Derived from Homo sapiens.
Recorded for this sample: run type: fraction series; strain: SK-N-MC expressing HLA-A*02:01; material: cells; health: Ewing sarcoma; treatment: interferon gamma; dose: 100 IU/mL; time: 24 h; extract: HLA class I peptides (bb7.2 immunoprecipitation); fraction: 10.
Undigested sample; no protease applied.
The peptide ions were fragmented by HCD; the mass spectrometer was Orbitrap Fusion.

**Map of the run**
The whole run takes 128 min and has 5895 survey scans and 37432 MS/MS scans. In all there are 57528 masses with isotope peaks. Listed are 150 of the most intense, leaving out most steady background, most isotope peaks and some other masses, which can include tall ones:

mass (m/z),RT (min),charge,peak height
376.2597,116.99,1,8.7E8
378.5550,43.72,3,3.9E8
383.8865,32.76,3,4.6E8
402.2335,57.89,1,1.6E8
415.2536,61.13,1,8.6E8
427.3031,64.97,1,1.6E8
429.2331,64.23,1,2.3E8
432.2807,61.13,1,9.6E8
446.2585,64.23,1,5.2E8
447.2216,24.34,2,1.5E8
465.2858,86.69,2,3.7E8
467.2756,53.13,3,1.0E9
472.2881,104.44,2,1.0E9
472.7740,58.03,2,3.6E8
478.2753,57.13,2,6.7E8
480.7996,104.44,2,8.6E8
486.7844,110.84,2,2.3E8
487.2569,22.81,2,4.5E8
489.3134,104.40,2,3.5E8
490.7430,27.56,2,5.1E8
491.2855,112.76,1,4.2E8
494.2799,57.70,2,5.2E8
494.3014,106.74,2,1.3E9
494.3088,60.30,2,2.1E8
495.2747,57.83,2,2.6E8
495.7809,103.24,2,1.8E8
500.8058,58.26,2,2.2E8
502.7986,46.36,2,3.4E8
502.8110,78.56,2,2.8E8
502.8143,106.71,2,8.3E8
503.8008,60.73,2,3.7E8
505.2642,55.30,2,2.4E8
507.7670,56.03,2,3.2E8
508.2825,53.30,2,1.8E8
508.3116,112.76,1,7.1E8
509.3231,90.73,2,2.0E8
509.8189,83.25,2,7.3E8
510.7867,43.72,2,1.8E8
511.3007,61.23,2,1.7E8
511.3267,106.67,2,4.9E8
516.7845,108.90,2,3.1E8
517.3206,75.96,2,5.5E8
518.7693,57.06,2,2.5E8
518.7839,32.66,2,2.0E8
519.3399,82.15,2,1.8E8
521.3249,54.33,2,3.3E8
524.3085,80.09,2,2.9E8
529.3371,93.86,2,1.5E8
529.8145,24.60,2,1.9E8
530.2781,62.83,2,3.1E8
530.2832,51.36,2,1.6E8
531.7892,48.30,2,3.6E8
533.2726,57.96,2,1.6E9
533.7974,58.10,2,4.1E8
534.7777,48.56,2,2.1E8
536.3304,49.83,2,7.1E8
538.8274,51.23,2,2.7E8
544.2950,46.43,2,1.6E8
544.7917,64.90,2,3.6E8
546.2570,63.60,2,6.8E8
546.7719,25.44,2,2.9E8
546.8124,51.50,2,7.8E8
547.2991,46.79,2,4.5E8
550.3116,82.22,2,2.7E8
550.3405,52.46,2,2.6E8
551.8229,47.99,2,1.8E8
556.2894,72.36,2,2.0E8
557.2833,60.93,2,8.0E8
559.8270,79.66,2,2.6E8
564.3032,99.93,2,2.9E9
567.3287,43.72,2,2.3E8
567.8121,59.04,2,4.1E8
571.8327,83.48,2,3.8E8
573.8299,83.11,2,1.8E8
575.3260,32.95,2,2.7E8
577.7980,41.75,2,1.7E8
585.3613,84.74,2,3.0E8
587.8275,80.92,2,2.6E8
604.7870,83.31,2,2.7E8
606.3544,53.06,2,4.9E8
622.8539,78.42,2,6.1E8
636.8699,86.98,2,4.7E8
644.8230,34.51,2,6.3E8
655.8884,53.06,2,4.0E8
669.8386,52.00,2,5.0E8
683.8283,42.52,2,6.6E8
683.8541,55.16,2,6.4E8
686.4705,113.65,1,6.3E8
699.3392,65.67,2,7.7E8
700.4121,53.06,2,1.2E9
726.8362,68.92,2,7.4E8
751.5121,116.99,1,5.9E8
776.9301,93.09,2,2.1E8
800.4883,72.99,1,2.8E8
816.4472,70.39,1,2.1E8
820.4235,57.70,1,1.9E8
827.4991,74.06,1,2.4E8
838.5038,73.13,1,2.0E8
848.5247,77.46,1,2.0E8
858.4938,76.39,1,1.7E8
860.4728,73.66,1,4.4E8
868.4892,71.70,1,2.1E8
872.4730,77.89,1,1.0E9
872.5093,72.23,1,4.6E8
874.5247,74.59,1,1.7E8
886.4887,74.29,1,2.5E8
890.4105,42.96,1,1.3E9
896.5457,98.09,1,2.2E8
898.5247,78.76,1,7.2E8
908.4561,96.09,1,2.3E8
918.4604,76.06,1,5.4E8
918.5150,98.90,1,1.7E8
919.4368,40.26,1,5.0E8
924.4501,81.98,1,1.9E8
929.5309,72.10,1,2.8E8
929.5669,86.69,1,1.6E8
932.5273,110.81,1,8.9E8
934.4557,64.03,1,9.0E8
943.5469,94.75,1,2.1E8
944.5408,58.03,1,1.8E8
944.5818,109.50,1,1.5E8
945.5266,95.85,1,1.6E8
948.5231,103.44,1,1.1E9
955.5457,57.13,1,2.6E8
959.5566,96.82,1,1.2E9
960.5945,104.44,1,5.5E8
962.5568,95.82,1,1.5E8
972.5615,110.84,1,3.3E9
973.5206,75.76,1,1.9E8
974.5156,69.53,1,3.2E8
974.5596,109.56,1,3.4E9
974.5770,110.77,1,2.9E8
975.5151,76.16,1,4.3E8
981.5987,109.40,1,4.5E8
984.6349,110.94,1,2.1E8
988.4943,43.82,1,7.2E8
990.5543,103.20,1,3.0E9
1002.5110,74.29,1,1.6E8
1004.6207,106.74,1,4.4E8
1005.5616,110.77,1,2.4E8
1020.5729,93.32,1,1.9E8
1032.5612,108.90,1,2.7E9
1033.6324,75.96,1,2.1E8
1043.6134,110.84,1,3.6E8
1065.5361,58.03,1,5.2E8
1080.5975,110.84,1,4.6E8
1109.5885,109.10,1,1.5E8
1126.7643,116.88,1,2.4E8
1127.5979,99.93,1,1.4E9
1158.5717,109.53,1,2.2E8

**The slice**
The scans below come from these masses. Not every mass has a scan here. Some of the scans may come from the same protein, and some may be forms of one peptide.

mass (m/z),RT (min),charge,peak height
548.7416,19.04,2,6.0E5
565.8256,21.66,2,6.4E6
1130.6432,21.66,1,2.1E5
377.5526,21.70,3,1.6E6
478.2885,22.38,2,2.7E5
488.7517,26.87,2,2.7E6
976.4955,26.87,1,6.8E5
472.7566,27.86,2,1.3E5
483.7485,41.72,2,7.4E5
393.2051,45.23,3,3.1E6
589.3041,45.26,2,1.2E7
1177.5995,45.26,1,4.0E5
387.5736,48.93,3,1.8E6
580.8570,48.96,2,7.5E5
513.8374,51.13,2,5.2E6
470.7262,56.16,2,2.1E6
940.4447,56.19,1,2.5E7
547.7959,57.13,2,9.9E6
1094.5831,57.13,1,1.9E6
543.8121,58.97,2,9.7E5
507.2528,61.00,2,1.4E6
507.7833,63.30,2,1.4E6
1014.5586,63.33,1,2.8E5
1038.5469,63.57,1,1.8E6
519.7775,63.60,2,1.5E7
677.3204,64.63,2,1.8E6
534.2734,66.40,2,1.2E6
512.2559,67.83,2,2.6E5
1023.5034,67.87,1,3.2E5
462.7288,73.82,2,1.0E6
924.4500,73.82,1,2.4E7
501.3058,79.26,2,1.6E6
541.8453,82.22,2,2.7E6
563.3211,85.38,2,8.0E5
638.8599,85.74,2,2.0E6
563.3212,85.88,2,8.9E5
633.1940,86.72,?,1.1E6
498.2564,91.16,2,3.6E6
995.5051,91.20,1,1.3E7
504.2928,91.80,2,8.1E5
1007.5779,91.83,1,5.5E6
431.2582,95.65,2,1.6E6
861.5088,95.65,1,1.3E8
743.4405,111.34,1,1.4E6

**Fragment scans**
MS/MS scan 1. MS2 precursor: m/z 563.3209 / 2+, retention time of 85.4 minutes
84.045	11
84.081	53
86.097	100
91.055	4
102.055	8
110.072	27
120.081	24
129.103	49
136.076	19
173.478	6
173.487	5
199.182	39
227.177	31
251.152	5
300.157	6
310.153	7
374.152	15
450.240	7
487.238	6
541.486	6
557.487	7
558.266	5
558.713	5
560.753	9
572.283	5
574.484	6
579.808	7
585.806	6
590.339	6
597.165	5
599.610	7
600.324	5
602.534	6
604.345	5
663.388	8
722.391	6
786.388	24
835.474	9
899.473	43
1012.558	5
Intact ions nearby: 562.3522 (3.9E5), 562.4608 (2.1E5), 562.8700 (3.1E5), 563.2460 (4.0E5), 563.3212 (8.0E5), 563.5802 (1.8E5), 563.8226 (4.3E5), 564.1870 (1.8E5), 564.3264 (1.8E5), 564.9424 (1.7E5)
What each peak is:
- y3 +HM[+15.9949]A, 374.152
- y4 +L, 487.238
- y5 +L, 600.324
- y7 +GE, 786.388
- y8 +L, 899.473
- y8(2+), 450.240
- y9 +L, 1012.558
- b2 +IL, 227.177
- y3-64, 310.153
- y7-64, 722.391
- y8-64, 835.474
- a2, 199.182
- int(LH), 251.152
- int(LGE), 300.157
- immonium E-18, 84.045
- immonium L/I, 86.097
- immonium E, 102.055
- immonium H, 110.072
Likeliest peptide: ILLGELLHM[+15.9949]A
Probability correct: 99%

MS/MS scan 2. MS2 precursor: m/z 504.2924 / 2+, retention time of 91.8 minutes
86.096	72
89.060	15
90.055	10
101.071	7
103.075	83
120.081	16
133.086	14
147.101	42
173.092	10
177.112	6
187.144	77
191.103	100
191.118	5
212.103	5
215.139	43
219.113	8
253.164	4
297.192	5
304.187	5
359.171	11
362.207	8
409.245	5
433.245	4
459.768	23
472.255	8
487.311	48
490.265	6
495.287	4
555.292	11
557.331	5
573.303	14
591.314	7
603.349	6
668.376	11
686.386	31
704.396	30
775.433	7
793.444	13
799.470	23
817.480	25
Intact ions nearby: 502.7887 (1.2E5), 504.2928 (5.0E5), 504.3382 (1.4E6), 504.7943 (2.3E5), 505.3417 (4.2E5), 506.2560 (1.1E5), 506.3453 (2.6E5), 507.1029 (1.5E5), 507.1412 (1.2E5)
What each peak is:
- y1 +A, 90.055
- y2 +T, 191.103
- y3 +I, 304.187
- y8, 793.444
- b2 +TI, 215.139
- b3 +F, 362.207
- b4 +A, 433.245
- b5 +G, 490.265
- b6 +T, 591.314
- b7 +L, 704.396
- b8 +I, 817.480
- y2-18, 173.092
- y6-18, 557.331
- y8-18, 775.433
- b5-18, 472.255
- b6-18, 573.303
- b7-18, 686.386
- b8-18, 799.470
- a2, 187.144
- parent-18(2+), 495.287
- int(FA-28), 191.118
- int(FA), 219.113
- immonium L/I, 86.096
- immonium F, 120.081
Likeliest peptide: TIFAGTLITA
Probability correct: 99%

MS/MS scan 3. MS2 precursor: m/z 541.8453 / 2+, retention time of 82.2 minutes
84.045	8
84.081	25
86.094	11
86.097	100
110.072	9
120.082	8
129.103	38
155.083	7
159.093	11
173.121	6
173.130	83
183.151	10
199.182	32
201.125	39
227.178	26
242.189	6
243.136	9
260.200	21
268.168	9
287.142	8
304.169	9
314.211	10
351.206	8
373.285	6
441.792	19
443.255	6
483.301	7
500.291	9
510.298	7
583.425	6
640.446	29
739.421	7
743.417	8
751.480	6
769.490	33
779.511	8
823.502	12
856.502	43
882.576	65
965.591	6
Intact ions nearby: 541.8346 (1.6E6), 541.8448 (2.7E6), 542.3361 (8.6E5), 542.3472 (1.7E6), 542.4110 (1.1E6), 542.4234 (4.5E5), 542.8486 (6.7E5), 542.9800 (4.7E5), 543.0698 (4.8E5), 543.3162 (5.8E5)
What each peak is:
- y2 +KL, 260.200
- y3 +I, 373.285
- y5 +PI, 583.425
- y6 +G, 640.446
- y7 +E, 769.490
- y8 +I, 882.576
- y8(2+), 441.792
- b2 +SI, 201.125
- b3 +I, 314.211
- b4 +E, 443.255
- b8, 823.502
- y2-18, 242.189
- y7-18, 751.480
- a2, 173.130
- int(GP), 155.083
- int(II-28), 199.182
- int(II), 227.178
- int(IE), 243.136
- int(GPI), 268.168
- immonium E-18, 84.045
- immonium K-17, 84.081
- immonium L/I, 86.097
Likeliest peptide: SIIEGPIIKL
Probability correct: 99%

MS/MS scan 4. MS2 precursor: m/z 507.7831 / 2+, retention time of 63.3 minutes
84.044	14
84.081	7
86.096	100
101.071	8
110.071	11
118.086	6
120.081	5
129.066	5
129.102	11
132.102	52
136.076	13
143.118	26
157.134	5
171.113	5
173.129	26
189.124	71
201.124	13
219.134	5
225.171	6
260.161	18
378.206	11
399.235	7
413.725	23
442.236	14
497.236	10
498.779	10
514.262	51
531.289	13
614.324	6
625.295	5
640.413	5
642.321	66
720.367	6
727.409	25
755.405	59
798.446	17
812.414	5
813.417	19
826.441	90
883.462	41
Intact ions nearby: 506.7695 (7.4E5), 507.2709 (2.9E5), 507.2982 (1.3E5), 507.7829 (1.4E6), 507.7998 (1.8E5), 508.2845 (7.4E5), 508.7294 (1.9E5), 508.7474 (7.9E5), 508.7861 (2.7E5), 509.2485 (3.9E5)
What each peak is:
- y1 +L, 132.102
- y2 +G, 189.124
- y3 +A, 260.161
- b3 +RLE, 399.235
- b4 +D, 514.262
- b5 +Q, 642.321
- b6 +L, 755.405
- b6(2+), 378.206
- b7 +A, 826.441
- b7(2+), 413.725
- b8 +G, 883.462
- b8(2+), 442.236
- y2-18, 171.113
- b4-17, 497.236
- b5-17, 625.295
- a5, 614.324
- a6, 727.409
- a7, 798.446
- parent-18(2+), 498.779
- int(AG), 129.066
- immonium E-18, 84.044
- immonium L/I, 86.096
- immonium Q, 101.071
Likeliest peptide: RLEDQLAGL
Probability correct: 99%

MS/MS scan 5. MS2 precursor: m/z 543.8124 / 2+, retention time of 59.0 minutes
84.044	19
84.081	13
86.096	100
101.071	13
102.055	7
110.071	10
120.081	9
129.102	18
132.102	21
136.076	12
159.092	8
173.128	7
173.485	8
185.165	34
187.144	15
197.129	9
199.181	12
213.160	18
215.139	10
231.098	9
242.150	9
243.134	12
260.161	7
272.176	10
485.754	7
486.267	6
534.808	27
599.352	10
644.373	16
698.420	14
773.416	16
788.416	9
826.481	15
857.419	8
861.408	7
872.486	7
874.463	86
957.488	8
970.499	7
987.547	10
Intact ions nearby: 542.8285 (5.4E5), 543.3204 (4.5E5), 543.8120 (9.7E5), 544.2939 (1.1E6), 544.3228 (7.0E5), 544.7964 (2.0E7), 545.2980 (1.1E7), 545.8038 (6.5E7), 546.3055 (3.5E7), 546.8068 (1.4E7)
What each peak is:
- y1 +L, 132.102
- y5, 644.373
- y6 +E, 773.416
- y7 +T, 874.463
- y8 +L, 987.547
- b2 +VL, 213.160
- b7, 826.481
- y2-18, 243.134
- a2, 185.165
- parent-18(2+), 534.808
- int(LT-28), 187.144
- int(LT-18), 197.129
- int(LT), 215.139
- int(TE), 231.098
- immonium E-18, 84.044
- immonium L/I, 86.096
- immonium E, 102.055
Likeliest peptide: VLTENLREL
Probability correct: 99%

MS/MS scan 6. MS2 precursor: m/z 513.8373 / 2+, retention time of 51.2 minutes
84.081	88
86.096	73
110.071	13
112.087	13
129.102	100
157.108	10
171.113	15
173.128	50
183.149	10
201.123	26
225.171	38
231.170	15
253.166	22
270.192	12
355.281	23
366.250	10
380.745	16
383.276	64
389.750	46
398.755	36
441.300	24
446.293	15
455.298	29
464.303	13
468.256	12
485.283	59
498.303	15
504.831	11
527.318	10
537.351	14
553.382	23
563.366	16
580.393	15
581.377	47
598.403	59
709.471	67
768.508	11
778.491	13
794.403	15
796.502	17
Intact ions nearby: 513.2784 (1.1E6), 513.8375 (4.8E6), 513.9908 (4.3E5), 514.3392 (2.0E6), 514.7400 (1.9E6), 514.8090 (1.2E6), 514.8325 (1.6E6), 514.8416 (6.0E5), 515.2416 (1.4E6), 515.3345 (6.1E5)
What each peak is:
- y2 +LV, 231.170
- y4 +KS, 446.293
- b2 +RL, 270.192
- b3 +L, 383.276
- b5 +PT, 581.377
- b6 +K, 709.471
- b7 +S, 796.502
- b7(2+), 398.755
- b8(2+) +L, 455.298
- b2-17, 253.166
- b3-17, 366.250
- b5-18, 563.366
- b7-18, 778.491
- b7-18(2+), 389.750
- a3, 355.281
- a5, 553.382
- a7, 768.508
- parent-18(2+), 504.831
- int(SL-28), 173.128
- int(SL), 201.123
- int(PTKSL), 527.318
- immonium K-17, 84.081
- immonium L/I, 86.096
- immonium R-17, 112.087
Likeliest peptide: RLLPTKSLV
Probability correct: 99%

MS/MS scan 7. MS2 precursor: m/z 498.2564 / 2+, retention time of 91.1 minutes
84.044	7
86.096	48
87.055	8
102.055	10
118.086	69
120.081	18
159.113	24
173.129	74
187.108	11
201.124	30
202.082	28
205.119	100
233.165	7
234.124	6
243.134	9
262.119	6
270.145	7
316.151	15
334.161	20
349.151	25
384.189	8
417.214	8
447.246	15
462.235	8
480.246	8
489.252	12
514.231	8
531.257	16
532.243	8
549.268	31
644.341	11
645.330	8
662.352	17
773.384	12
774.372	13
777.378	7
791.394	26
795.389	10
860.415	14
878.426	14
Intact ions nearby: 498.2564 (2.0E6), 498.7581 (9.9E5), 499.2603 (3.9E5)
What each peak is:
- y1 +V, 118.086
- y2 +S, 205.119
- y3 +E, 334.161
- y4 +I, 447.246
- y7 +SNF, 795.389
- b2 +SL, 201.124
- b5 +SNF, 549.268
- b6 +I, 662.352
- b7 +E, 791.394
- b8 +S, 878.426
- y2-18, 187.108
- y3-18, 316.151
- y7-18, 777.378
- b3-18, 270.145
- b4-18, 384.189
- b5-18, 531.257
- b5-17, 532.243
- b6-18, 644.341
- b6-17, 645.330
- b7-18, 773.384
- b7-17, 774.372
- b8-18, 860.415
- a2, 173.129
- parent-18(2+), 489.252
- int(SN), 202.082
- int(NF-28), 234.124
- int(IE), 243.134
- int(NF), 262.119
- int(SNF), 349.151
- int(LSNF), 462.235
- immonium E-18, 84.044
- immonium L/I, 86.096
- immonium N, 87.055
- immonium E, 102.055
- immonium F, 120.081
Likeliest peptide: SLSNFIESV
Probability correct: 95%

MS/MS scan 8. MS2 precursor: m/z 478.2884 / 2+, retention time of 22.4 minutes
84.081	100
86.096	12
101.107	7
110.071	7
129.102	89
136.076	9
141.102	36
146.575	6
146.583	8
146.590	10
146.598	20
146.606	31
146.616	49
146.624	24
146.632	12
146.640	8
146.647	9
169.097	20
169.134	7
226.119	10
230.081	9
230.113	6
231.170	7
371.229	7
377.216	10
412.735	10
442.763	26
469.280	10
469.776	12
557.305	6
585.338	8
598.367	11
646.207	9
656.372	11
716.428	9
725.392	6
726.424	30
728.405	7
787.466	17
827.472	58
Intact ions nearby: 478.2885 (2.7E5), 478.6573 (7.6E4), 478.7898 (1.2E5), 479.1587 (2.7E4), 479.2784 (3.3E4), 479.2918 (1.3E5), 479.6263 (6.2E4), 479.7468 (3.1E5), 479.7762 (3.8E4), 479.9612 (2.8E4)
What each peak is:
- y4, 371.229
- y6 +AR, 598.367
- y7 +Q, 726.424
- y8 +T, 827.472
- b5, 585.338
- a1, 101.107
- parent-18(2+), 469.280
- parent-17(2+), 469.776
- immonium K-17, 84.081
Likeliest peptide: KTQARPVGV
Probability correct: 99%

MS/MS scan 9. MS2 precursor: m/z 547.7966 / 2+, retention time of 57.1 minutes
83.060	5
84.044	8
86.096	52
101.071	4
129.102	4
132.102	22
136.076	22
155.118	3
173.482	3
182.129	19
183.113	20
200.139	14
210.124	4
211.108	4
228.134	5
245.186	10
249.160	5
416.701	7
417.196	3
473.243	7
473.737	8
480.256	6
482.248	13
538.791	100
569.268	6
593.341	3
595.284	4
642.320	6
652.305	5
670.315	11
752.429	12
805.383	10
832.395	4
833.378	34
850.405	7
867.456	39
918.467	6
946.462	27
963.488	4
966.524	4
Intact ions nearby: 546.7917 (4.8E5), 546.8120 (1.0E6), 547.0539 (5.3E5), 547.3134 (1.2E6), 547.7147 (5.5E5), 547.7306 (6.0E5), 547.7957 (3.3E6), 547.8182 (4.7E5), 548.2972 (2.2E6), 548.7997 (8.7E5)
What each peak is:
- y1 +L, 132.102
- y2 +L, 245.186
- y6, 752.429
- y7 +D, 867.456
- y8 +V, 966.524
- b2 +QV, 228.134
- b7, 850.405
- b8 +L, 963.488
- b8(2+), 482.248
- b2-18, 210.124
- b2-17, 211.108
- b5-17, 569.268
- b6-17, 670.315
- b7-18, 832.395
- b7-17, 833.378
- b7-18(2+), 416.701
- b7-17(2+), 417.196
- b8-17, 946.462
- b8-18(2+), 473.243
- b8-17(2+), 473.737
- a1, 101.071
- a2, 200.139
- parent-18(2+), 538.791
- immonium Q-17, 84.044
- immonium L/I, 86.096
- immonium Y, 136.076
Likeliest peptide: QVDSRTYLL
Probability correct: 99%

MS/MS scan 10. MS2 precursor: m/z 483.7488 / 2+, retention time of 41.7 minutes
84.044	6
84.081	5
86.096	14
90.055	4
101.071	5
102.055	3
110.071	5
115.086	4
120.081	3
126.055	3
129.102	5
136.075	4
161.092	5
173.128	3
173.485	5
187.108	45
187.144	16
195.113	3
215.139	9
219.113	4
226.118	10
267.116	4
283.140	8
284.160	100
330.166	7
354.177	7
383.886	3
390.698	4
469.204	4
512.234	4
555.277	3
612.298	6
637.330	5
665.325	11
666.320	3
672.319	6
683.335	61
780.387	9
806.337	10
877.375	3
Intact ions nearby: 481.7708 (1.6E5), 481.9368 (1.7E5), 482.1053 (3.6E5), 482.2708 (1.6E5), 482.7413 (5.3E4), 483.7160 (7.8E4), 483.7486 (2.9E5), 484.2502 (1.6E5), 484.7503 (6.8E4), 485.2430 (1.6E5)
What each peak is:
- y1 +A, 90.055
- y2 +P, 187.108
- y3 +P, 284.160
- y7, 637.330
- b2 +TL, 215.139
- b3 +D, 330.166
- b5 +PQ, 555.277
- b6 +G, 612.298
- b7 +A, 683.335
- b8 +P, 780.387
- b7-18, 665.325
- a2, 187.144
- int(PP), 195.113
- int(PQ), 226.118
- int(PQG), 283.140
- int(PQGA), 354.177
- immonium Q-17, 84.044
- immonium L/I, 86.096
- immonium Q, 101.071
Likeliest peptide: TLDPQGAPPA
Probability correct: 99%

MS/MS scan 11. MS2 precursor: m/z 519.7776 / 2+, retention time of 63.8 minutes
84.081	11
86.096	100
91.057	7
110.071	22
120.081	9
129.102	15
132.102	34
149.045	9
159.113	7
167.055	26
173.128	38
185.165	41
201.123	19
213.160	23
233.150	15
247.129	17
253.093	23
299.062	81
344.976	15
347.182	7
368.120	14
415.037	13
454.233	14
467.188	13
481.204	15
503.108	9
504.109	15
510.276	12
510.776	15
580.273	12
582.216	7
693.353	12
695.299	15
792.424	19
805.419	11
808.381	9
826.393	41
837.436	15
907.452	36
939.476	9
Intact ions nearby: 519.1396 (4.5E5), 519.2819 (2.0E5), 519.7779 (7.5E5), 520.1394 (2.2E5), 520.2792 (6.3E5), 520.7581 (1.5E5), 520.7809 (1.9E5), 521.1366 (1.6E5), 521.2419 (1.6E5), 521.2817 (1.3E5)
What each peak is:
- y1 +L, 132.102
- y2 +D, 247.129
- y7, 826.393
- y8 +L, 939.476
- b2 +VL, 213.160
- b6, 693.353
- b6(2+), 347.182
- b7 +V, 792.424
- b8 +D, 907.452
- b8(2+), 454.233
- y5-18, 580.273
- y6-18, 695.299
- y7-18, 808.381
- a2, 185.165
- parent-18(2+), 510.776
- int(DH), 253.093
- int(DHD), 368.120
- int(DHDV), 467.188
- int(IDHD), 481.204
- immonium L/I, 86.096
- immonium H, 110.071
Likeliest peptide: VLIDHDVDL
Probability correct: 99%

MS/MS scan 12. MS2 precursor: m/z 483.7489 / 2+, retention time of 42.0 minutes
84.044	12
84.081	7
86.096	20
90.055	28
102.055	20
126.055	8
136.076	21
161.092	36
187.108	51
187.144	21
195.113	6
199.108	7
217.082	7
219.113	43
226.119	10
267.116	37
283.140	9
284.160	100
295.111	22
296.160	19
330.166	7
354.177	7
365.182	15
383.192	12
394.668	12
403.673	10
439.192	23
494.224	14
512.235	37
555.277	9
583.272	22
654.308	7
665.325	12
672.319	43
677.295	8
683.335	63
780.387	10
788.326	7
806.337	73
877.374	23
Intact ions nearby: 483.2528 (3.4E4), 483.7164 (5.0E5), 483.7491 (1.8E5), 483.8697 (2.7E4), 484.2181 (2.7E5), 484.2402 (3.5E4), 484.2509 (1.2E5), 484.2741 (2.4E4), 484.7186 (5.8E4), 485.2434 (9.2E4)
Same precursor as scan 10 and at about the same time. Recurring here: scan 10's b3, b5, b7, b8, y1, y2 and y3.
What each peak is:
- y1 +A, 90.055
- y2 +P, 187.108
- y3 +P, 284.160
- b3 +TLD, 330.166
- b5 +PQ, 555.277
- b7 +GA, 683.335
- b8 +P, 780.387
- b7-18, 665.325
- a2, 187.144
- int(GAP), 226.119
- int(PQG), 283.140
- int(PQGA), 354.177
- immonium Q-17, 84.044
- immonium L/I, 86.096
Likeliest peptide: TLDPQGAPPA
Probability correct: 99%
Likely interfering peptide: YMPPTSEAA (2+, m/z 483.72): y2 161.092, b2 295.111, y7 672.319, b6 677.295, b7 806.337, b8 877.374

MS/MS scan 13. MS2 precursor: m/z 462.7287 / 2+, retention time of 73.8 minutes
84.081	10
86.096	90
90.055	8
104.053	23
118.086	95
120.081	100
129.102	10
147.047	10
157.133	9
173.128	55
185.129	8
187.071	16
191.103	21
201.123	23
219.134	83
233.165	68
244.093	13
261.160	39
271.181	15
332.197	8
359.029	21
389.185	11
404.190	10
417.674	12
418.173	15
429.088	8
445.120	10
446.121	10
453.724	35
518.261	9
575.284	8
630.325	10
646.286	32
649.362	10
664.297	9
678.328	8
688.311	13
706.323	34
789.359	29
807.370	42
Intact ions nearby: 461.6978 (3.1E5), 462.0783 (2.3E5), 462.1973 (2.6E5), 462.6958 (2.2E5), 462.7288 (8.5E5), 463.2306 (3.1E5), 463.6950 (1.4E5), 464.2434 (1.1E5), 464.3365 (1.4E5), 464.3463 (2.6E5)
What each peak is:
- y1 +V, 118.086
- y2 +T, 219.134
- y7, 664.297
- b2 +FL, 261.160
- b3 +A, 332.197
- b5 +GE, 518.261
- b6 +G, 575.284
- b7 +M, 706.323
- b8 +T, 807.370
- y2-18, 201.123
- y4-18, 389.185
- y7-18, 646.286
- b7-18, 688.311
- b8-18, 789.359
- a2, 233.165
- a7, 678.328
- parent-18(2+), 453.724
- int(LA-28), 157.133
- int(LA), 185.129
- int(GE), 187.071
- int(GEG), 244.093
- immonium L/I, 86.096
- immonium M, 104.053
- immonium F, 120.081
Likeliest peptide: FLAGEGMTV
Probability correct: 99%

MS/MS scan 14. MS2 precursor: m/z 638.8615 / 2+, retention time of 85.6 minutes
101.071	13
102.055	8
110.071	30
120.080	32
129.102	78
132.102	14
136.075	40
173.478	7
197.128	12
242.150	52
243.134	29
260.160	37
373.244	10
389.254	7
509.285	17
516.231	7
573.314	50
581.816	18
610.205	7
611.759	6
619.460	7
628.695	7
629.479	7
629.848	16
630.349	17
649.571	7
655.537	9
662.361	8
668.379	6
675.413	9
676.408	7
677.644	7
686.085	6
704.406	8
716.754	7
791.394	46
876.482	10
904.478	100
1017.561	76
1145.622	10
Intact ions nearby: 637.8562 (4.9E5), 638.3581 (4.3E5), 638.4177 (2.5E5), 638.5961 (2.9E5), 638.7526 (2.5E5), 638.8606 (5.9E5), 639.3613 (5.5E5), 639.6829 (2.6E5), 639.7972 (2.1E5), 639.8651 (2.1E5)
What each peak is:
- y1 +L, 132.102
- y2 +Q, 260.160
- y3 +I, 373.244
- b3 +KFL, 389.254
- b7, 791.394
- b8 +I, 904.478
- b9 +I, 1017.561
- b9(2+), 509.285
- b10 +Q, 1145.622
- b10(2+), 573.314
- y2-18, 242.150
- y2-17, 243.134
- a8, 876.482
- parent-17(2+), 630.349
- immonium Q, 101.071
- immonium E, 102.055
- immonium F, 120.080
Likeliest peptide: KFLSDAEIIQL
Probability correct: 99%

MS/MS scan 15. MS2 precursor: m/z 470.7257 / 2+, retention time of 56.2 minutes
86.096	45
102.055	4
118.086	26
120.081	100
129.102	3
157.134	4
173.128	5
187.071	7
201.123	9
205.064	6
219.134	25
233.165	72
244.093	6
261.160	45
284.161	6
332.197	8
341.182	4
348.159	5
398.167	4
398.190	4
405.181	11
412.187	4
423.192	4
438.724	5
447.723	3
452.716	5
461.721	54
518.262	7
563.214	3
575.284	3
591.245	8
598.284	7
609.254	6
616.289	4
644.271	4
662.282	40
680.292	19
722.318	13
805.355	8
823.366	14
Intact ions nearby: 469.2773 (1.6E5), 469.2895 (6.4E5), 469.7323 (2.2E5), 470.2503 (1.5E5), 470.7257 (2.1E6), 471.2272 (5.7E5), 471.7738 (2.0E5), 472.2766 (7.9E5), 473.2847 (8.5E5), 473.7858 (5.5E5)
Against scan 13, this peptide measures about 15.99 Da heavier. Recurring here: scan 13's b2, b3, b5, b6, y1 and y2. Moved by the same mass: scan 13's b7 to 722.318, b8 to 823.366, y7 to 680.292.
What each peak is:
- y1 +V, 118.086
- y2 +T, 219.134
- y4 +GM[+15.9949], 423.192
- y6 +GE, 609.254
- y7 +A, 680.292
- b2 +FL, 261.160
- b3 +A, 332.197
- b5 +GE, 518.262
- b6 +G, 575.284
- b7 +M[+15.9949], 722.318
- b8 +T, 823.366
- y2-18, 201.123
- y3-18, 348.159
- y4-18, 405.181
- y6-18, 591.245
- y7-18, 662.282
- b8-18, 805.355
- a2, 233.165
- parent-64(2+), 438.724
- parent-18(2+), 461.721
- int(GE), 187.071
- int(GM[+15.9949]), 205.064
- int(GEG), 244.093
- immonium L/I, 86.096
- immonium E, 102.055
- immonium F, 120.081
Likeliest peptide: FLAGEGM[+15.9949]TV
Probability correct: 99%

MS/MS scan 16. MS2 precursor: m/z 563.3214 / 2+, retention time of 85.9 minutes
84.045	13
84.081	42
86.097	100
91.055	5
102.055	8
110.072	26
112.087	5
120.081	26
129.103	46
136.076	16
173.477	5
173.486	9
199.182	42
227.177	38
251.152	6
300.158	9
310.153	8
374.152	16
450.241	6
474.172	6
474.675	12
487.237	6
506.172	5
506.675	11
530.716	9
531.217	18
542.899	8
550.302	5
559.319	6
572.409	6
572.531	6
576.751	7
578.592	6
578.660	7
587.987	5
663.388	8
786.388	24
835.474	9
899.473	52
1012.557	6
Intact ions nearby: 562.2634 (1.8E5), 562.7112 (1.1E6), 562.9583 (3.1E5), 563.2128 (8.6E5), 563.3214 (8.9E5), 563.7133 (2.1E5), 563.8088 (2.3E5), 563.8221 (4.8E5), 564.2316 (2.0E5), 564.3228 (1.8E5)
Same precursor as scan 1. Shared peaks include that scan's b2, y3, y4, y7, y8, y8(2+) and y9.
What each peak is:
- y3 +HM[+15.9949]A, 374.152
- y4 +L, 487.237
- y7 +GEL, 786.388
- y8 +L, 899.473
- y8(2+), 450.241
- y9 +L, 1012.557
- b2 +IL, 227.177
- y3-64, 310.153
- y8-64, 835.474
- a2, 199.182
- int(LH), 251.152
- int(LGE), 300.158
- immonium E-18, 84.045
- immonium L/I, 86.097
- immonium E, 102.055
- immonium H, 110.072
Likeliest peptide: ILLGELLHM[+15.9949]A
Probability correct: 99%

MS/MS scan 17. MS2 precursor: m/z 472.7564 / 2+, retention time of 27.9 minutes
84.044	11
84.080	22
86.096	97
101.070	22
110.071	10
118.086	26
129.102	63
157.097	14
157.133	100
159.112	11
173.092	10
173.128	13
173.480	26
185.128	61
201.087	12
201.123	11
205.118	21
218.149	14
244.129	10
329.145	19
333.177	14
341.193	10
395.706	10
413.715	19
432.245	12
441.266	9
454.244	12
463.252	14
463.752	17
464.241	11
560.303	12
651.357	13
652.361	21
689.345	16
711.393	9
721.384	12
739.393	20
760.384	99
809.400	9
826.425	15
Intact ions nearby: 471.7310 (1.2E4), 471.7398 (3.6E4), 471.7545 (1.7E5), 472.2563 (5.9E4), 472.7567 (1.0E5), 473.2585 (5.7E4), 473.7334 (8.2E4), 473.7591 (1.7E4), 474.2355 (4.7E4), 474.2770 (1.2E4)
What each peak is:
- y2 +KA, 218.149
- y3 +D, 333.177
- y4 +V, 432.245
- y5 +Q, 560.303
- y6 +E, 689.345
- y7 +A, 760.384
- b2 +AI, 185.128
- y2-17, 201.123
- a2, 157.133
- parent-18(2+), 463.752
- parent-17(2+), 464.241
- int(AE-28), 173.092
- int(AE), 201.087
- int(DK), 244.129
- int(AEQ), 329.145
- immonium E-18, 84.044
- immonium K-17, 84.080
- immonium L/I, 86.096
- immonium Q, 101.070
Likeliest peptide: AIAEQVDKA
Probability correct: 99%

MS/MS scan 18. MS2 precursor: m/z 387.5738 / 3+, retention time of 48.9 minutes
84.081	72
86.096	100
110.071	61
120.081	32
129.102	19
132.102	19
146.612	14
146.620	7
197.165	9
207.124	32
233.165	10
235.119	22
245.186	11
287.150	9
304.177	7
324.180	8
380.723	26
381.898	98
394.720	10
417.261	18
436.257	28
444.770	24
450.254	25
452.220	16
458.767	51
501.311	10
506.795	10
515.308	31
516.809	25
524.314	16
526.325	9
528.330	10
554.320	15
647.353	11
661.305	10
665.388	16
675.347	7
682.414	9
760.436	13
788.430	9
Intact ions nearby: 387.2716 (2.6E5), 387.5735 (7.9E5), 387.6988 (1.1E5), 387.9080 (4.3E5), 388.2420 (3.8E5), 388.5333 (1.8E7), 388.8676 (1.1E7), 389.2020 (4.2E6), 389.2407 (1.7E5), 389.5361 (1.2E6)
What each peak is:
- y1 +I, 132.102
- y2 +I, 245.186
- y8(2+), 516.809
- b5, 682.414
- b7(2+) +PH, 458.767
- b8(2+) +I, 515.308
- b4-17, 528.330
- b5-17, 665.388
- b7-17(2+), 450.254
- b8-17(2+), 506.795
- parent-17(3+), 381.898
- int(HP-28), 207.124
- int(HP), 235.119
- int(FR), 304.177
- int(LFR), 417.261
- int(LFRH), 554.320
- immonium K-17, 84.081
- immonium L/I, 86.096
- immonium H, 110.071
- immonium F, 120.081
Likeliest peptide: KLFRHPHII
Probability correct: 99%

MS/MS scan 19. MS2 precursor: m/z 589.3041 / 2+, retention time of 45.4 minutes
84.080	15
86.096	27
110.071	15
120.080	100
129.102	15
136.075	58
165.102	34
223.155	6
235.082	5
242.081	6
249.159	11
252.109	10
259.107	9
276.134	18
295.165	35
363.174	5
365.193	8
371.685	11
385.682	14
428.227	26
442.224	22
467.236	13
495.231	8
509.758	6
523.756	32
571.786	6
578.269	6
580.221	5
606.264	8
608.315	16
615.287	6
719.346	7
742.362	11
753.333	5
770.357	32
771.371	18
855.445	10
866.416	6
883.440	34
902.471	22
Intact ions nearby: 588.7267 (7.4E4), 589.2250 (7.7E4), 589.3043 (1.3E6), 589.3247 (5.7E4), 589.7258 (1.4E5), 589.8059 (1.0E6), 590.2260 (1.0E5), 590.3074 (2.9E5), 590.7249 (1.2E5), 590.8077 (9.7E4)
What each peak is:
- y2 +YL, 295.165
- y7, 902.471
- b2 +FQ, 276.134
- b6, 770.357
- b6(2+), 385.682
- b7 +L, 883.440
- b7(2+), 442.224
- b8(2+) +Y, 523.756
- b2-17, 259.107
- b5-18, 615.287
- b6-17, 753.333
- b7-17, 866.416
- a6, 742.362
- a7, 855.445
- int(NH), 252.109
- int(NHL), 365.193
- int(DKNH), 495.231
- immonium K-17, 84.080
- immonium L/I, 86.096
- immonium H, 110.071
- immonium F, 120.080
- immonium Y, 136.075
Likeliest peptide: FQDKNHLYL
Probability correct: 99%

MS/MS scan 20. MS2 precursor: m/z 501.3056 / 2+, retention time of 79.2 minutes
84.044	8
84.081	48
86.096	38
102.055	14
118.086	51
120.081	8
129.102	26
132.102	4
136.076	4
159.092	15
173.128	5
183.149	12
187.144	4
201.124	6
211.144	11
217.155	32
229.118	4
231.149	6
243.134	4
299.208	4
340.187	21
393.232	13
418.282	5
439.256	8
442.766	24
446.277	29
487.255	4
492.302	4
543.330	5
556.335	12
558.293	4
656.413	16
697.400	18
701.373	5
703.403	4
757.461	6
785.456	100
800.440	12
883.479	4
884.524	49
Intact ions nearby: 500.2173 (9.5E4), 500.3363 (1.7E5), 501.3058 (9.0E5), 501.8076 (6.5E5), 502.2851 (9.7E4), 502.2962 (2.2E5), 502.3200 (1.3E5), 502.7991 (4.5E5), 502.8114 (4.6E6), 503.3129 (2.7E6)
What each peak is:
- y1 +V, 118.086
- y2 +V, 217.155
- y5 +PLE, 556.335
- y6 +F, 703.403
- b3 +KVA, 299.208
- b4 +F, 446.277
- b5 +P, 543.330
- b6 +L, 656.413
- b7 +E, 785.456
- b7(2+), 393.232
- b8 +V, 884.524
- b8(2+), 442.766
- b2-17, 211.144
- a4, 418.282
- a7, 757.461
- parent-18(2+), 492.302
- int(EV-28), 201.124
- int(EV), 229.118
- int(LE), 243.134
- int(PLE), 340.187
- int(PLEV), 439.256
- int(FPLE), 487.255
- immonium E-18, 84.044
- immonium K-17, 84.081
- immonium L/I, 86.096
- immonium E, 102.055
- immonium F, 120.081
Likeliest peptide: KVAFPLEVV
Probability correct: 99%

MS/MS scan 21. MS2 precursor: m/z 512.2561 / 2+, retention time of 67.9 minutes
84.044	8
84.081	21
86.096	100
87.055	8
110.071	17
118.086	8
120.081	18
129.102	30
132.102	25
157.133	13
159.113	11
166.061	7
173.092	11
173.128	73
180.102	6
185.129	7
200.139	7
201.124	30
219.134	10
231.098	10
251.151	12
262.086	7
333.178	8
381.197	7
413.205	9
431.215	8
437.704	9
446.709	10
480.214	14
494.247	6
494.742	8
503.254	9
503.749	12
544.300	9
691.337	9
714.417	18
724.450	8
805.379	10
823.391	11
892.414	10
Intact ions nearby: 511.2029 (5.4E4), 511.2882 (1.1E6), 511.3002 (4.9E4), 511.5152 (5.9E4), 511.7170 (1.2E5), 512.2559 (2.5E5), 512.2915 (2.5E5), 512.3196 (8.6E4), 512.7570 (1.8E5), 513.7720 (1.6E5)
What each peak is:
- y1 +I, 132.102
- y2 +S, 219.134
- y3 +N, 333.178
- y4 +M[+15.9949], 480.214
- y7 +TEI, 823.391
- b2 +SL, 201.124
- b4 +TE, 431.215
- b5 +I, 544.300
- b6 +M[+15.9949], 691.337
- b7 +N, 805.379
- b8 +S, 892.414
- b4-18, 413.205
- a2, 173.128
- parent-18(2+), 503.254
- parent-17(2+), 503.749
- int(TE), 231.098
- int(M[+15.9949]N), 262.086
- immonium E-18, 84.044
- immonium L/I, 86.096
- immonium N, 87.055
Likeliest peptide: SLTEIM[+15.9949]NSI
Probability correct: 99%

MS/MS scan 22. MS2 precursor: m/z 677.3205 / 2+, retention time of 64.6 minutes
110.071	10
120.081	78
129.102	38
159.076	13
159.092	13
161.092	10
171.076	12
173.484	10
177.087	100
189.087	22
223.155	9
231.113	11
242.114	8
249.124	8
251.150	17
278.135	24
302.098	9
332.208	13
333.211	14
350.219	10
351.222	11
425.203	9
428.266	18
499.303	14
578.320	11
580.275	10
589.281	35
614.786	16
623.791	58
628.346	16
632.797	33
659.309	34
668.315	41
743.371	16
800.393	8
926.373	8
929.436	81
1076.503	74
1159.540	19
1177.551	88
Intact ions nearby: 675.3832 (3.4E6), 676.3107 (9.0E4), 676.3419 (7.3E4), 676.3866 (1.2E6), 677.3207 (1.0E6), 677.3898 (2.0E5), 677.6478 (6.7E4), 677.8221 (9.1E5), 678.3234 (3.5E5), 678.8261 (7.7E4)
What each peak is:
- y2 +SA, 177.087
- y3 +T, 278.135
- y4 +F, 425.203
- y9, 926.373
- b3 +KLW, 428.266
- b4 +A, 499.303
- b5 +E, 628.346
- b6 +D, 743.371
- b7 +G, 800.393
- b8 +E, 929.436
- b9 +F, 1076.503
- b10 +T, 1177.551
- b10(2+), 589.281
- b11(2+) +S, 632.797
- y2-18, 159.076
- b10-18, 1159.540
- b10-18(2+), 580.275
- b11-18(2+), 623.791
- parent-18(2+), 668.315
- int(TS-28), 161.092
- int(TS-18), 171.076
- int(TS), 189.087
- int(FT-18), 231.113
- int(FT), 249.124
- int(EDG), 302.098
- immonium F, 120.081
- immonium W, 159.092
Likeliest peptide: KLWAEDGEFTSA
Probability correct: 99%

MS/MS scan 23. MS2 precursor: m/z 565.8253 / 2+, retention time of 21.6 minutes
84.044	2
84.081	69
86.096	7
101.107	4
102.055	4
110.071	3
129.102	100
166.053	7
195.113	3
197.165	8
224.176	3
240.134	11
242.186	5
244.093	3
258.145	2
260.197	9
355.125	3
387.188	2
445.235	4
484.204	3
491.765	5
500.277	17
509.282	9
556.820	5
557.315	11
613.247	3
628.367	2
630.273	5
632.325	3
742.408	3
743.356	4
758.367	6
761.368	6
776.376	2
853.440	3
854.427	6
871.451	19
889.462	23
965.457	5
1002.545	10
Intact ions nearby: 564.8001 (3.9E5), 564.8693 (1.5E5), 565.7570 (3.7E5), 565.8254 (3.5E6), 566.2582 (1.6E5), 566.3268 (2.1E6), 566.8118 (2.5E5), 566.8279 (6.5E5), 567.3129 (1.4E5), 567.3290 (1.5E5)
What each peak is:
- y2 +KL, 260.197
- y5 +ENE, 632.325
- y6 +E, 761.368
- y7 +K, 889.462
- y7(2+), 445.235
- y8 +I, 1002.545
- b2 +KI, 242.186
- b5 +KEE, 628.367
- b6 +N, 742.408
- b7 +E, 871.451
- b8(2+) +K, 500.277
- y6-18, 743.356
- b2-18, 224.176
- b7-18, 853.440
- b7-17, 854.427
- b8-17(2+), 491.765
- a1, 101.107
- parent-18(2+), 556.820
- parent-17(2+), 557.315
- int(KEE), 387.188
- immonium E-18, 84.044
- immonium K-17, 84.081
- immonium L/I, 86.096
- immonium E, 102.055
Likeliest peptide: KIKEENEKL
Probability correct: 99%

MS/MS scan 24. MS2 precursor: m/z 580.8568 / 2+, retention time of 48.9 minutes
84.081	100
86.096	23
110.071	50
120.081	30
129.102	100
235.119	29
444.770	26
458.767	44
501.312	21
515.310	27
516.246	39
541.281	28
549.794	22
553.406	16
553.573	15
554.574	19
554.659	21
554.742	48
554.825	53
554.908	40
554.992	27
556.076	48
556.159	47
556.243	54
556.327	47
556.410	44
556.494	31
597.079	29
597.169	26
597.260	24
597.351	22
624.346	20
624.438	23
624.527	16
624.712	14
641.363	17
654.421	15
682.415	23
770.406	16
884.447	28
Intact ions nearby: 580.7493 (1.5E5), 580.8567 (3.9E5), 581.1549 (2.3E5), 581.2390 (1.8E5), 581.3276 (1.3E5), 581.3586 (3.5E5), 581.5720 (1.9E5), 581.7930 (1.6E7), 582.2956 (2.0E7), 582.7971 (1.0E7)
Same neutral mass as scan 18, at another charge and at about the same time. The peaks in common include that scan's b5, b7(2+) and b8(2+).
What each peak is:
- b5, 682.415
- b7(2+) +PH, 458.767
- b8(2+) +I, 515.310
- a5, 654.421
- immonium K-17, 84.081
- immonium L/I, 86.096
- immonium H, 110.071
- immonium F, 120.081
Likeliest peptide: KLFRHPHII
Probability correct: 90%

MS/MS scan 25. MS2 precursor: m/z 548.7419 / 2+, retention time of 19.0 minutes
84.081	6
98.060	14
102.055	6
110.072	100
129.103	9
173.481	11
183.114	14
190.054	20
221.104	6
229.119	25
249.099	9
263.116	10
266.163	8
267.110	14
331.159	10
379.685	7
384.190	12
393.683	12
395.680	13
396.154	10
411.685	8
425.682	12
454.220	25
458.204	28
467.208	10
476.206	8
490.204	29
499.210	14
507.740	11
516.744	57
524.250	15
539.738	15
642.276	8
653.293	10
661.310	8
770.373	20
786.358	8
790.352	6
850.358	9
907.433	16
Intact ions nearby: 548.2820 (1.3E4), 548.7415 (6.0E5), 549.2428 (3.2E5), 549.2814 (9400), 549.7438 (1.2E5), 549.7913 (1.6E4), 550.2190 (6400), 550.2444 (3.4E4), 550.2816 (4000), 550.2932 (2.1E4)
What each peak is:
- y3 +HEV, 384.190
- y5 +EE, 642.276
- y6 +K, 770.373
- y7 +H, 907.433
- y7(2+), 454.220
- b1 +[+42.0106]-M[+15.9949], 190.054
- b6, 850.358
- b6(2+), 425.682
- b7(2+) +E, 490.204
- y2-18, 229.119
- b2-64, 263.116
- b6-64, 786.358
- parent-64(2+), 516.744
- parent-18(2+), 539.738
- int(EH-18), 249.099
- int(HK), 266.163
- int(EH), 267.110
- int(EEH), 396.154
- int(HKEE), 524.250
- immonium K-17, 84.081
- immonium E, 102.055
- immonium H, 110.072
Likeliest peptide: [+42.0106]-M[+15.9949]HKEEHEV
Probability correct: 95%

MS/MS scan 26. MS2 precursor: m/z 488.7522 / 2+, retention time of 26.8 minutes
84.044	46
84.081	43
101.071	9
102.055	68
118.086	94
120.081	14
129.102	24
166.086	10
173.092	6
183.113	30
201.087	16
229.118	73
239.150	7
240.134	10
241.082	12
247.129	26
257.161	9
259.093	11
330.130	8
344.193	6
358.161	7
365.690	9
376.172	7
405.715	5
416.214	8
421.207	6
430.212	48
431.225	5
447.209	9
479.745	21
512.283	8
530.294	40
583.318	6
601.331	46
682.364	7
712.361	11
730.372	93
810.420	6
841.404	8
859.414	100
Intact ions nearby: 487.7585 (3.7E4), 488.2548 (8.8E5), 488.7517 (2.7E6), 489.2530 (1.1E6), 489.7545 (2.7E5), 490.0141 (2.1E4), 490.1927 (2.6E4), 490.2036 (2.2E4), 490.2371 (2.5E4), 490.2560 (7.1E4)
What each peak is:
- y1 +V, 118.086
- y2 +E, 247.129
- y3 +E, 376.172
- y4 +A, 447.209
- b2 +KQ, 257.161
- b3 +S, 344.193
- b4 +S, 431.225
- b5 +V, 530.294
- b6 +A, 601.331
- b7 +E, 730.372
- b7(2+), 365.690
- b8 +E, 859.414
- b8(2+), 430.212
- y2-18, 229.118
- y3-18, 358.161
- b2-18, 239.150
- b2-17, 240.134
- b5-18, 512.283
- b6-18, 583.318
- b7-18, 712.361
- b8-18, 841.404
- b8-18(2+), 421.207
- parent-18(2+), 479.745
- int(AE-28), 173.092
- int(AE), 201.087
- int(EE-18), 241.082
- int(EE), 259.093
- int(AEE), 330.130
- immonium E-18, 84.044
- immonium K-17, 84.081
- immonium Q, 101.071
- immonium E, 102.055
Likeliest peptide: KQSSVAEEV
Probability correct: 99%

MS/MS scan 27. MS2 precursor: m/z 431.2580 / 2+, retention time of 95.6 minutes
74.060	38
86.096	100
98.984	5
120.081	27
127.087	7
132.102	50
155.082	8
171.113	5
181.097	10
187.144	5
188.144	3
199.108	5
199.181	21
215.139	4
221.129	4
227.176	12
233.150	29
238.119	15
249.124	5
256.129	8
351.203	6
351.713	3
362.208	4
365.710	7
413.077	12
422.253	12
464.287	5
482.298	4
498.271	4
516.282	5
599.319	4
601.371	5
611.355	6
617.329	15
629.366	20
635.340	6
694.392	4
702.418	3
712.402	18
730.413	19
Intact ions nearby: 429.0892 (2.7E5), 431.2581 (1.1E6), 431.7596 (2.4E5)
What each peak is:
- y1 +L, 132.102
- y2 +T, 233.150
- y6, 635.340
- b2 +IL, 227.176
- b5 +GPT, 482.298
- b6 +F, 629.366
- b7 +T, 730.413
- y2-18, 215.139
- y3-18, 362.208
- y6-18, 617.329
- b5-18, 464.287
- b6-18, 611.355
- b7-18, 712.402
- a2, 199.181
- a6, 601.371
- a7, 702.418
- parent-18(2+), 422.253
- int(GP-28), 127.087
- int(GP), 155.082
- int(LG), 171.113
- int(PT-18), 181.097
- int(PT), 199.108
- int(TF-28), 221.129
- int(GPT-18), 238.119
- int(TF), 249.124
- int(GPT), 256.129
- immonium T, 74.060
- immonium L/I, 86.096
- immonium F, 120.081
Likeliest peptide: ILGPTFTL
Probability correct: 98%

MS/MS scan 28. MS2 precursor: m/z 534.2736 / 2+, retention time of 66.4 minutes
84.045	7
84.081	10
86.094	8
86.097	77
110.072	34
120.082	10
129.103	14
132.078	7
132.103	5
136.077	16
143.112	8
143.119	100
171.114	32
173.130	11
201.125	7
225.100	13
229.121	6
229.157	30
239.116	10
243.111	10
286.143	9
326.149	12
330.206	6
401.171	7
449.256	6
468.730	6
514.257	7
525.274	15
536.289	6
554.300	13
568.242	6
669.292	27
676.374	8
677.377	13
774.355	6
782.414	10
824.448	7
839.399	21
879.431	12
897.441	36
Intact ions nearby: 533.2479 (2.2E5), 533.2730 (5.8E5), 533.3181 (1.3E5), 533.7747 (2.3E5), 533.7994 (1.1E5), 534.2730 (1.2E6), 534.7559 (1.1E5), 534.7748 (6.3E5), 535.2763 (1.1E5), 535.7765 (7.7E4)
What each peak is:
- y1 +L, 132.103
- y2 +P, 229.157
- y3 +T, 330.206
- y5 +SH, 554.300
- y7 +DL, 782.414
- y8 +D, 897.441
- b2 +GL, 171.114
- b3 +D, 286.143
- b4 +D, 401.171
- b5 +L, 514.257
- b8 +SHT, 839.399
- b9(2+) +P, 468.730
- y4-18, 449.256
- y5-18, 536.289
- y8-18, 879.431
- a2, 143.119
- parent-18(2+), 525.274
- int(LS-28), 173.130
- int(LS), 201.125
- int(SH), 225.100
- int(LD), 229.121
- int(HT), 239.116
- int(SHT), 326.149
- immonium L/I, 86.097
- immonium H, 110.072
Likeliest peptide: GLDDLSHTPL
Probability correct: 99%

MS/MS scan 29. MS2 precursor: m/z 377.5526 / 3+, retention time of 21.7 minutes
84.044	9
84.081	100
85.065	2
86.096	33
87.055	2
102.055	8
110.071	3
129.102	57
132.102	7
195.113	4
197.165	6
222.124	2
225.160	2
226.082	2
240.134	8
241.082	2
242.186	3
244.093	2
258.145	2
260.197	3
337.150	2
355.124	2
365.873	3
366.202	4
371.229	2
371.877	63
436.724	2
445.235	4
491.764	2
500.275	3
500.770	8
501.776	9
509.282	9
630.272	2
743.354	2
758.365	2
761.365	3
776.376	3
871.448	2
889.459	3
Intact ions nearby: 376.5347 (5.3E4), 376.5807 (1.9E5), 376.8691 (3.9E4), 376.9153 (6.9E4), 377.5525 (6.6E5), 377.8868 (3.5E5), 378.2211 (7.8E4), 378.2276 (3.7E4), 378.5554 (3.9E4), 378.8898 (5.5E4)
The same neutral mass as scan 23, at another charge and at about the same time. Recurring here: that scan's b2, b7, b8(2+), y2, y6, y7 and y7(2+).
What each peak is:
- y1 +L, 132.102
- y2 +K, 260.197
- y6, 761.365
- y7 +K, 889.459
- y7(2+), 445.235
- y8(2+) +I, 501.776
- b2 +KI, 242.186
- b7, 871.448
- b8(2+) +K, 500.275
- y3-18, 371.229
- y6-18, 743.354
- y7-17(2+), 436.724
- b2-17, 225.160
- b8-17(2+), 491.764
- parent-17(3+), 371.877
- immonium E-18, 84.044
- immonium K-17, 84.081
- immonium L/I, 86.096
- immonium N, 87.055
- immonium E, 102.055
Likeliest peptide: KIKEENEKL
Probability correct: 99%

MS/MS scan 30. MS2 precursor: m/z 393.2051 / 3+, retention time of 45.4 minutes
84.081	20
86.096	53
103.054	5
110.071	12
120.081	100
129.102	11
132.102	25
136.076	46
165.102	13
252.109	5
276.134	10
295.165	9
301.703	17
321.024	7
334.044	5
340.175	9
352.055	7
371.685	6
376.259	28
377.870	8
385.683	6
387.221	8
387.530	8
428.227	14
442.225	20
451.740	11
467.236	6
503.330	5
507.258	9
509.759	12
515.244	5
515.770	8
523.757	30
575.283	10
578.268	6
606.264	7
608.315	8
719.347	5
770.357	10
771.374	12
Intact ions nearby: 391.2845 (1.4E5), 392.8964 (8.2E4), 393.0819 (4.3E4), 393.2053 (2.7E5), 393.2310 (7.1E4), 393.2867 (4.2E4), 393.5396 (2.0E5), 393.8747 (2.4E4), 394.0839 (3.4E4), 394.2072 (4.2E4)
Same neutral mass as scan 19, at another charge and at about the same time. Recurring here: scan 19's b2, b6, b6(2+), b7(2+), b8(2+) and y2.
What each peak is:
- y1 +L, 132.102
- y2 +Y, 295.165
- y7(2+), 451.740
- y8(2+) +Q, 515.770
- b2 +FQ, 276.134
- b6, 770.357
- b6(2+), 385.683
- b7(2+) +L, 442.225
- b8(2+) +Y, 523.757
- y8-17(2+), 507.258
- b8-17(2+), 515.244
- parent-17(3+), 387.530
- int(NH), 252.109
- immonium K-17, 84.081
- immonium L/I, 86.096
- immonium H, 110.071
- immonium F, 120.081
- immonium Y, 136.076
Likeliest peptide: FQDKNHLYL
Probability correct: 99%

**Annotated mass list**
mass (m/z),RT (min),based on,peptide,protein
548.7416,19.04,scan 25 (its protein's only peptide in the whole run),[+42.0106]-M[+15.9949]HKEEHEV,IFITM1 (rests on one peptide)
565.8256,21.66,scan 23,KIKEENEKL,TOP1
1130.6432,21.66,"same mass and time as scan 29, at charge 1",KIKEENEKL,TOP1
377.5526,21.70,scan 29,KIKEENEKL,TOP1
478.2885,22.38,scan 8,KTQARPVGV,AHSA1
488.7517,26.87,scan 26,KQSSVAEEV,SUN2
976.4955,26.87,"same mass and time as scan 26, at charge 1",KQSSVAEEV,SUN2
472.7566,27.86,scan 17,AIAEQVDKA,PALM2AKAP2
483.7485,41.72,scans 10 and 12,TLDPQGAPPA,GDF6
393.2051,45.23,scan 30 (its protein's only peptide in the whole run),FQDKNHLYL,CIT (rests on one peptide)
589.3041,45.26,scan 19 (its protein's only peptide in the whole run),FQDKNHLYL,CIT (rests on one peptide)
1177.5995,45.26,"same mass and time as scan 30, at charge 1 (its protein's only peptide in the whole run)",FQDKNHLYL,CIT (rests on one peptide)
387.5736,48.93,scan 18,KLFRHPHII,PRKAA1 (or a close relative)
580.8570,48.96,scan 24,KLFRHPHII,PRKAA1 (or a close relative)
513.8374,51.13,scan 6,RLLPTKSLV,FBXO34
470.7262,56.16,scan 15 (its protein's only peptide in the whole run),FLAGEGM[+15.9949]TV,MOAP1 (rests on one peptide)
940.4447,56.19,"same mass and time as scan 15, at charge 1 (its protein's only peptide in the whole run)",FLAGEGM[+15.9949]TV,MOAP1 (rests on one peptide)
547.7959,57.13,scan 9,QVDSRTYLL,PRKAA1
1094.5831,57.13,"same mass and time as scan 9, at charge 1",QVDSRTYLL,PRKAA1
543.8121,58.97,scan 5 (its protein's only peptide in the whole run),VLTENLREL,RBSN (rests on one peptide)
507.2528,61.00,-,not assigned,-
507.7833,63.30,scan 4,RLEDQLAGL,SUN2
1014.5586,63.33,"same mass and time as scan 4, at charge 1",RLEDQLAGL,SUN2
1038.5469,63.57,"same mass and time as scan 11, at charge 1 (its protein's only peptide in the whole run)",VLIDHDVDL,MAPKAP1 (rests on one peptide)
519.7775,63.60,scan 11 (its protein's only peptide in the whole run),VLIDHDVDL,MAPKAP1 (rests on one peptide)
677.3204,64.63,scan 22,KLWAEDGEFTSA,PALM2AKAP2
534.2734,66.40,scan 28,GLDDLSHTPL,GDF6
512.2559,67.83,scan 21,SLTEIM[+15.9949]NSI,RICTOR
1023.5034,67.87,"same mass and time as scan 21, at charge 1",SLTEIM[+15.9949]NSI,RICTOR
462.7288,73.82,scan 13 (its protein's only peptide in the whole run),FLAGEGMTV,MOAP1 (rests on one peptide)
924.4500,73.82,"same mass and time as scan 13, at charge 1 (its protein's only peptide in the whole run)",FLAGEGMTV,MOAP1 (rests on one peptide)
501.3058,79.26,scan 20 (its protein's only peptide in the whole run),KVAFPLEVV,IL1RAP (rests on one peptide)
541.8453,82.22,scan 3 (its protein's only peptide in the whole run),SIIEGPIIKL,SMCHD1 (rests on one peptide)
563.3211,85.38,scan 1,ILLGELLHM[+15.9949]A,RICTOR
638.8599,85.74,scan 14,KFLSDAEIIQL,HMGCR
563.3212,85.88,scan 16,ILLGELLHM[+15.9949]A,RICTOR
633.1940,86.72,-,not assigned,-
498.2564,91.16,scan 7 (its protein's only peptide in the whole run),SLSNFIESV,RBM12B (rests on one peptide)
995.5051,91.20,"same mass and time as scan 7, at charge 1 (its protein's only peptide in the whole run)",SLSNFIESV,RBM12B (rests on one peptide)
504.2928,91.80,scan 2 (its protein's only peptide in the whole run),TIFAGTLITA,MT-ND2 (rests on one peptide)
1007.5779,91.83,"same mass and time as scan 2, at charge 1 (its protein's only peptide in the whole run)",TIFAGTLITA,MT-ND2 (rests on one peptide)
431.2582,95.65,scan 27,ILGPTFTL,HMGCR
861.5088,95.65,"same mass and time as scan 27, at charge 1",ILGPTFTL,HMGCR
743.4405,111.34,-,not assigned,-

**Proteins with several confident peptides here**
- Scans 1, 16 and 21: 2 peptides of Rapamycin-insensitive companion of mTOR (RICTOR, Q6R327). These scans cover residues 425-434 and 1488-1496 of its 1708 residues.
- Scans 4 and 26: 2 peptides of SUN domain-containing protein 2 (SUN2, Q9UH99). These scans cover residues 413-421 and 431-439 of its 717 residues.
- Scans 9, 18 and 24: 2 peptides of 5'-AMP-activated protein kinase catalytic subunit alpha-1 (PRKAA1, Q13131). These scans cover residues 80-88 and 464-472 of its 559 residues. 1 of the peptides could also come from a close relative.
- Scans 10, 12 and 28: 2 peptides of Growth/differentiation factor 6 (GDF6, Q6KF10). These scans cover residues 134-143 and 201-210 of its 455 residues.
- Scans 14 and 27: 2 peptides of 3-hydroxy-3-methylglutaryl-coenzyme A reductase (HMGCR, P04035). These scans cover residues 163-170 and 460-470 of its 888 residues.
- Scans 17 and 22: 2 peptides of PALM2-AKAP2 fusion protein (PALM2AKAP2, Q9Y2D5). These scans cover residues 660-671 and 812-820 of its 1103 residues.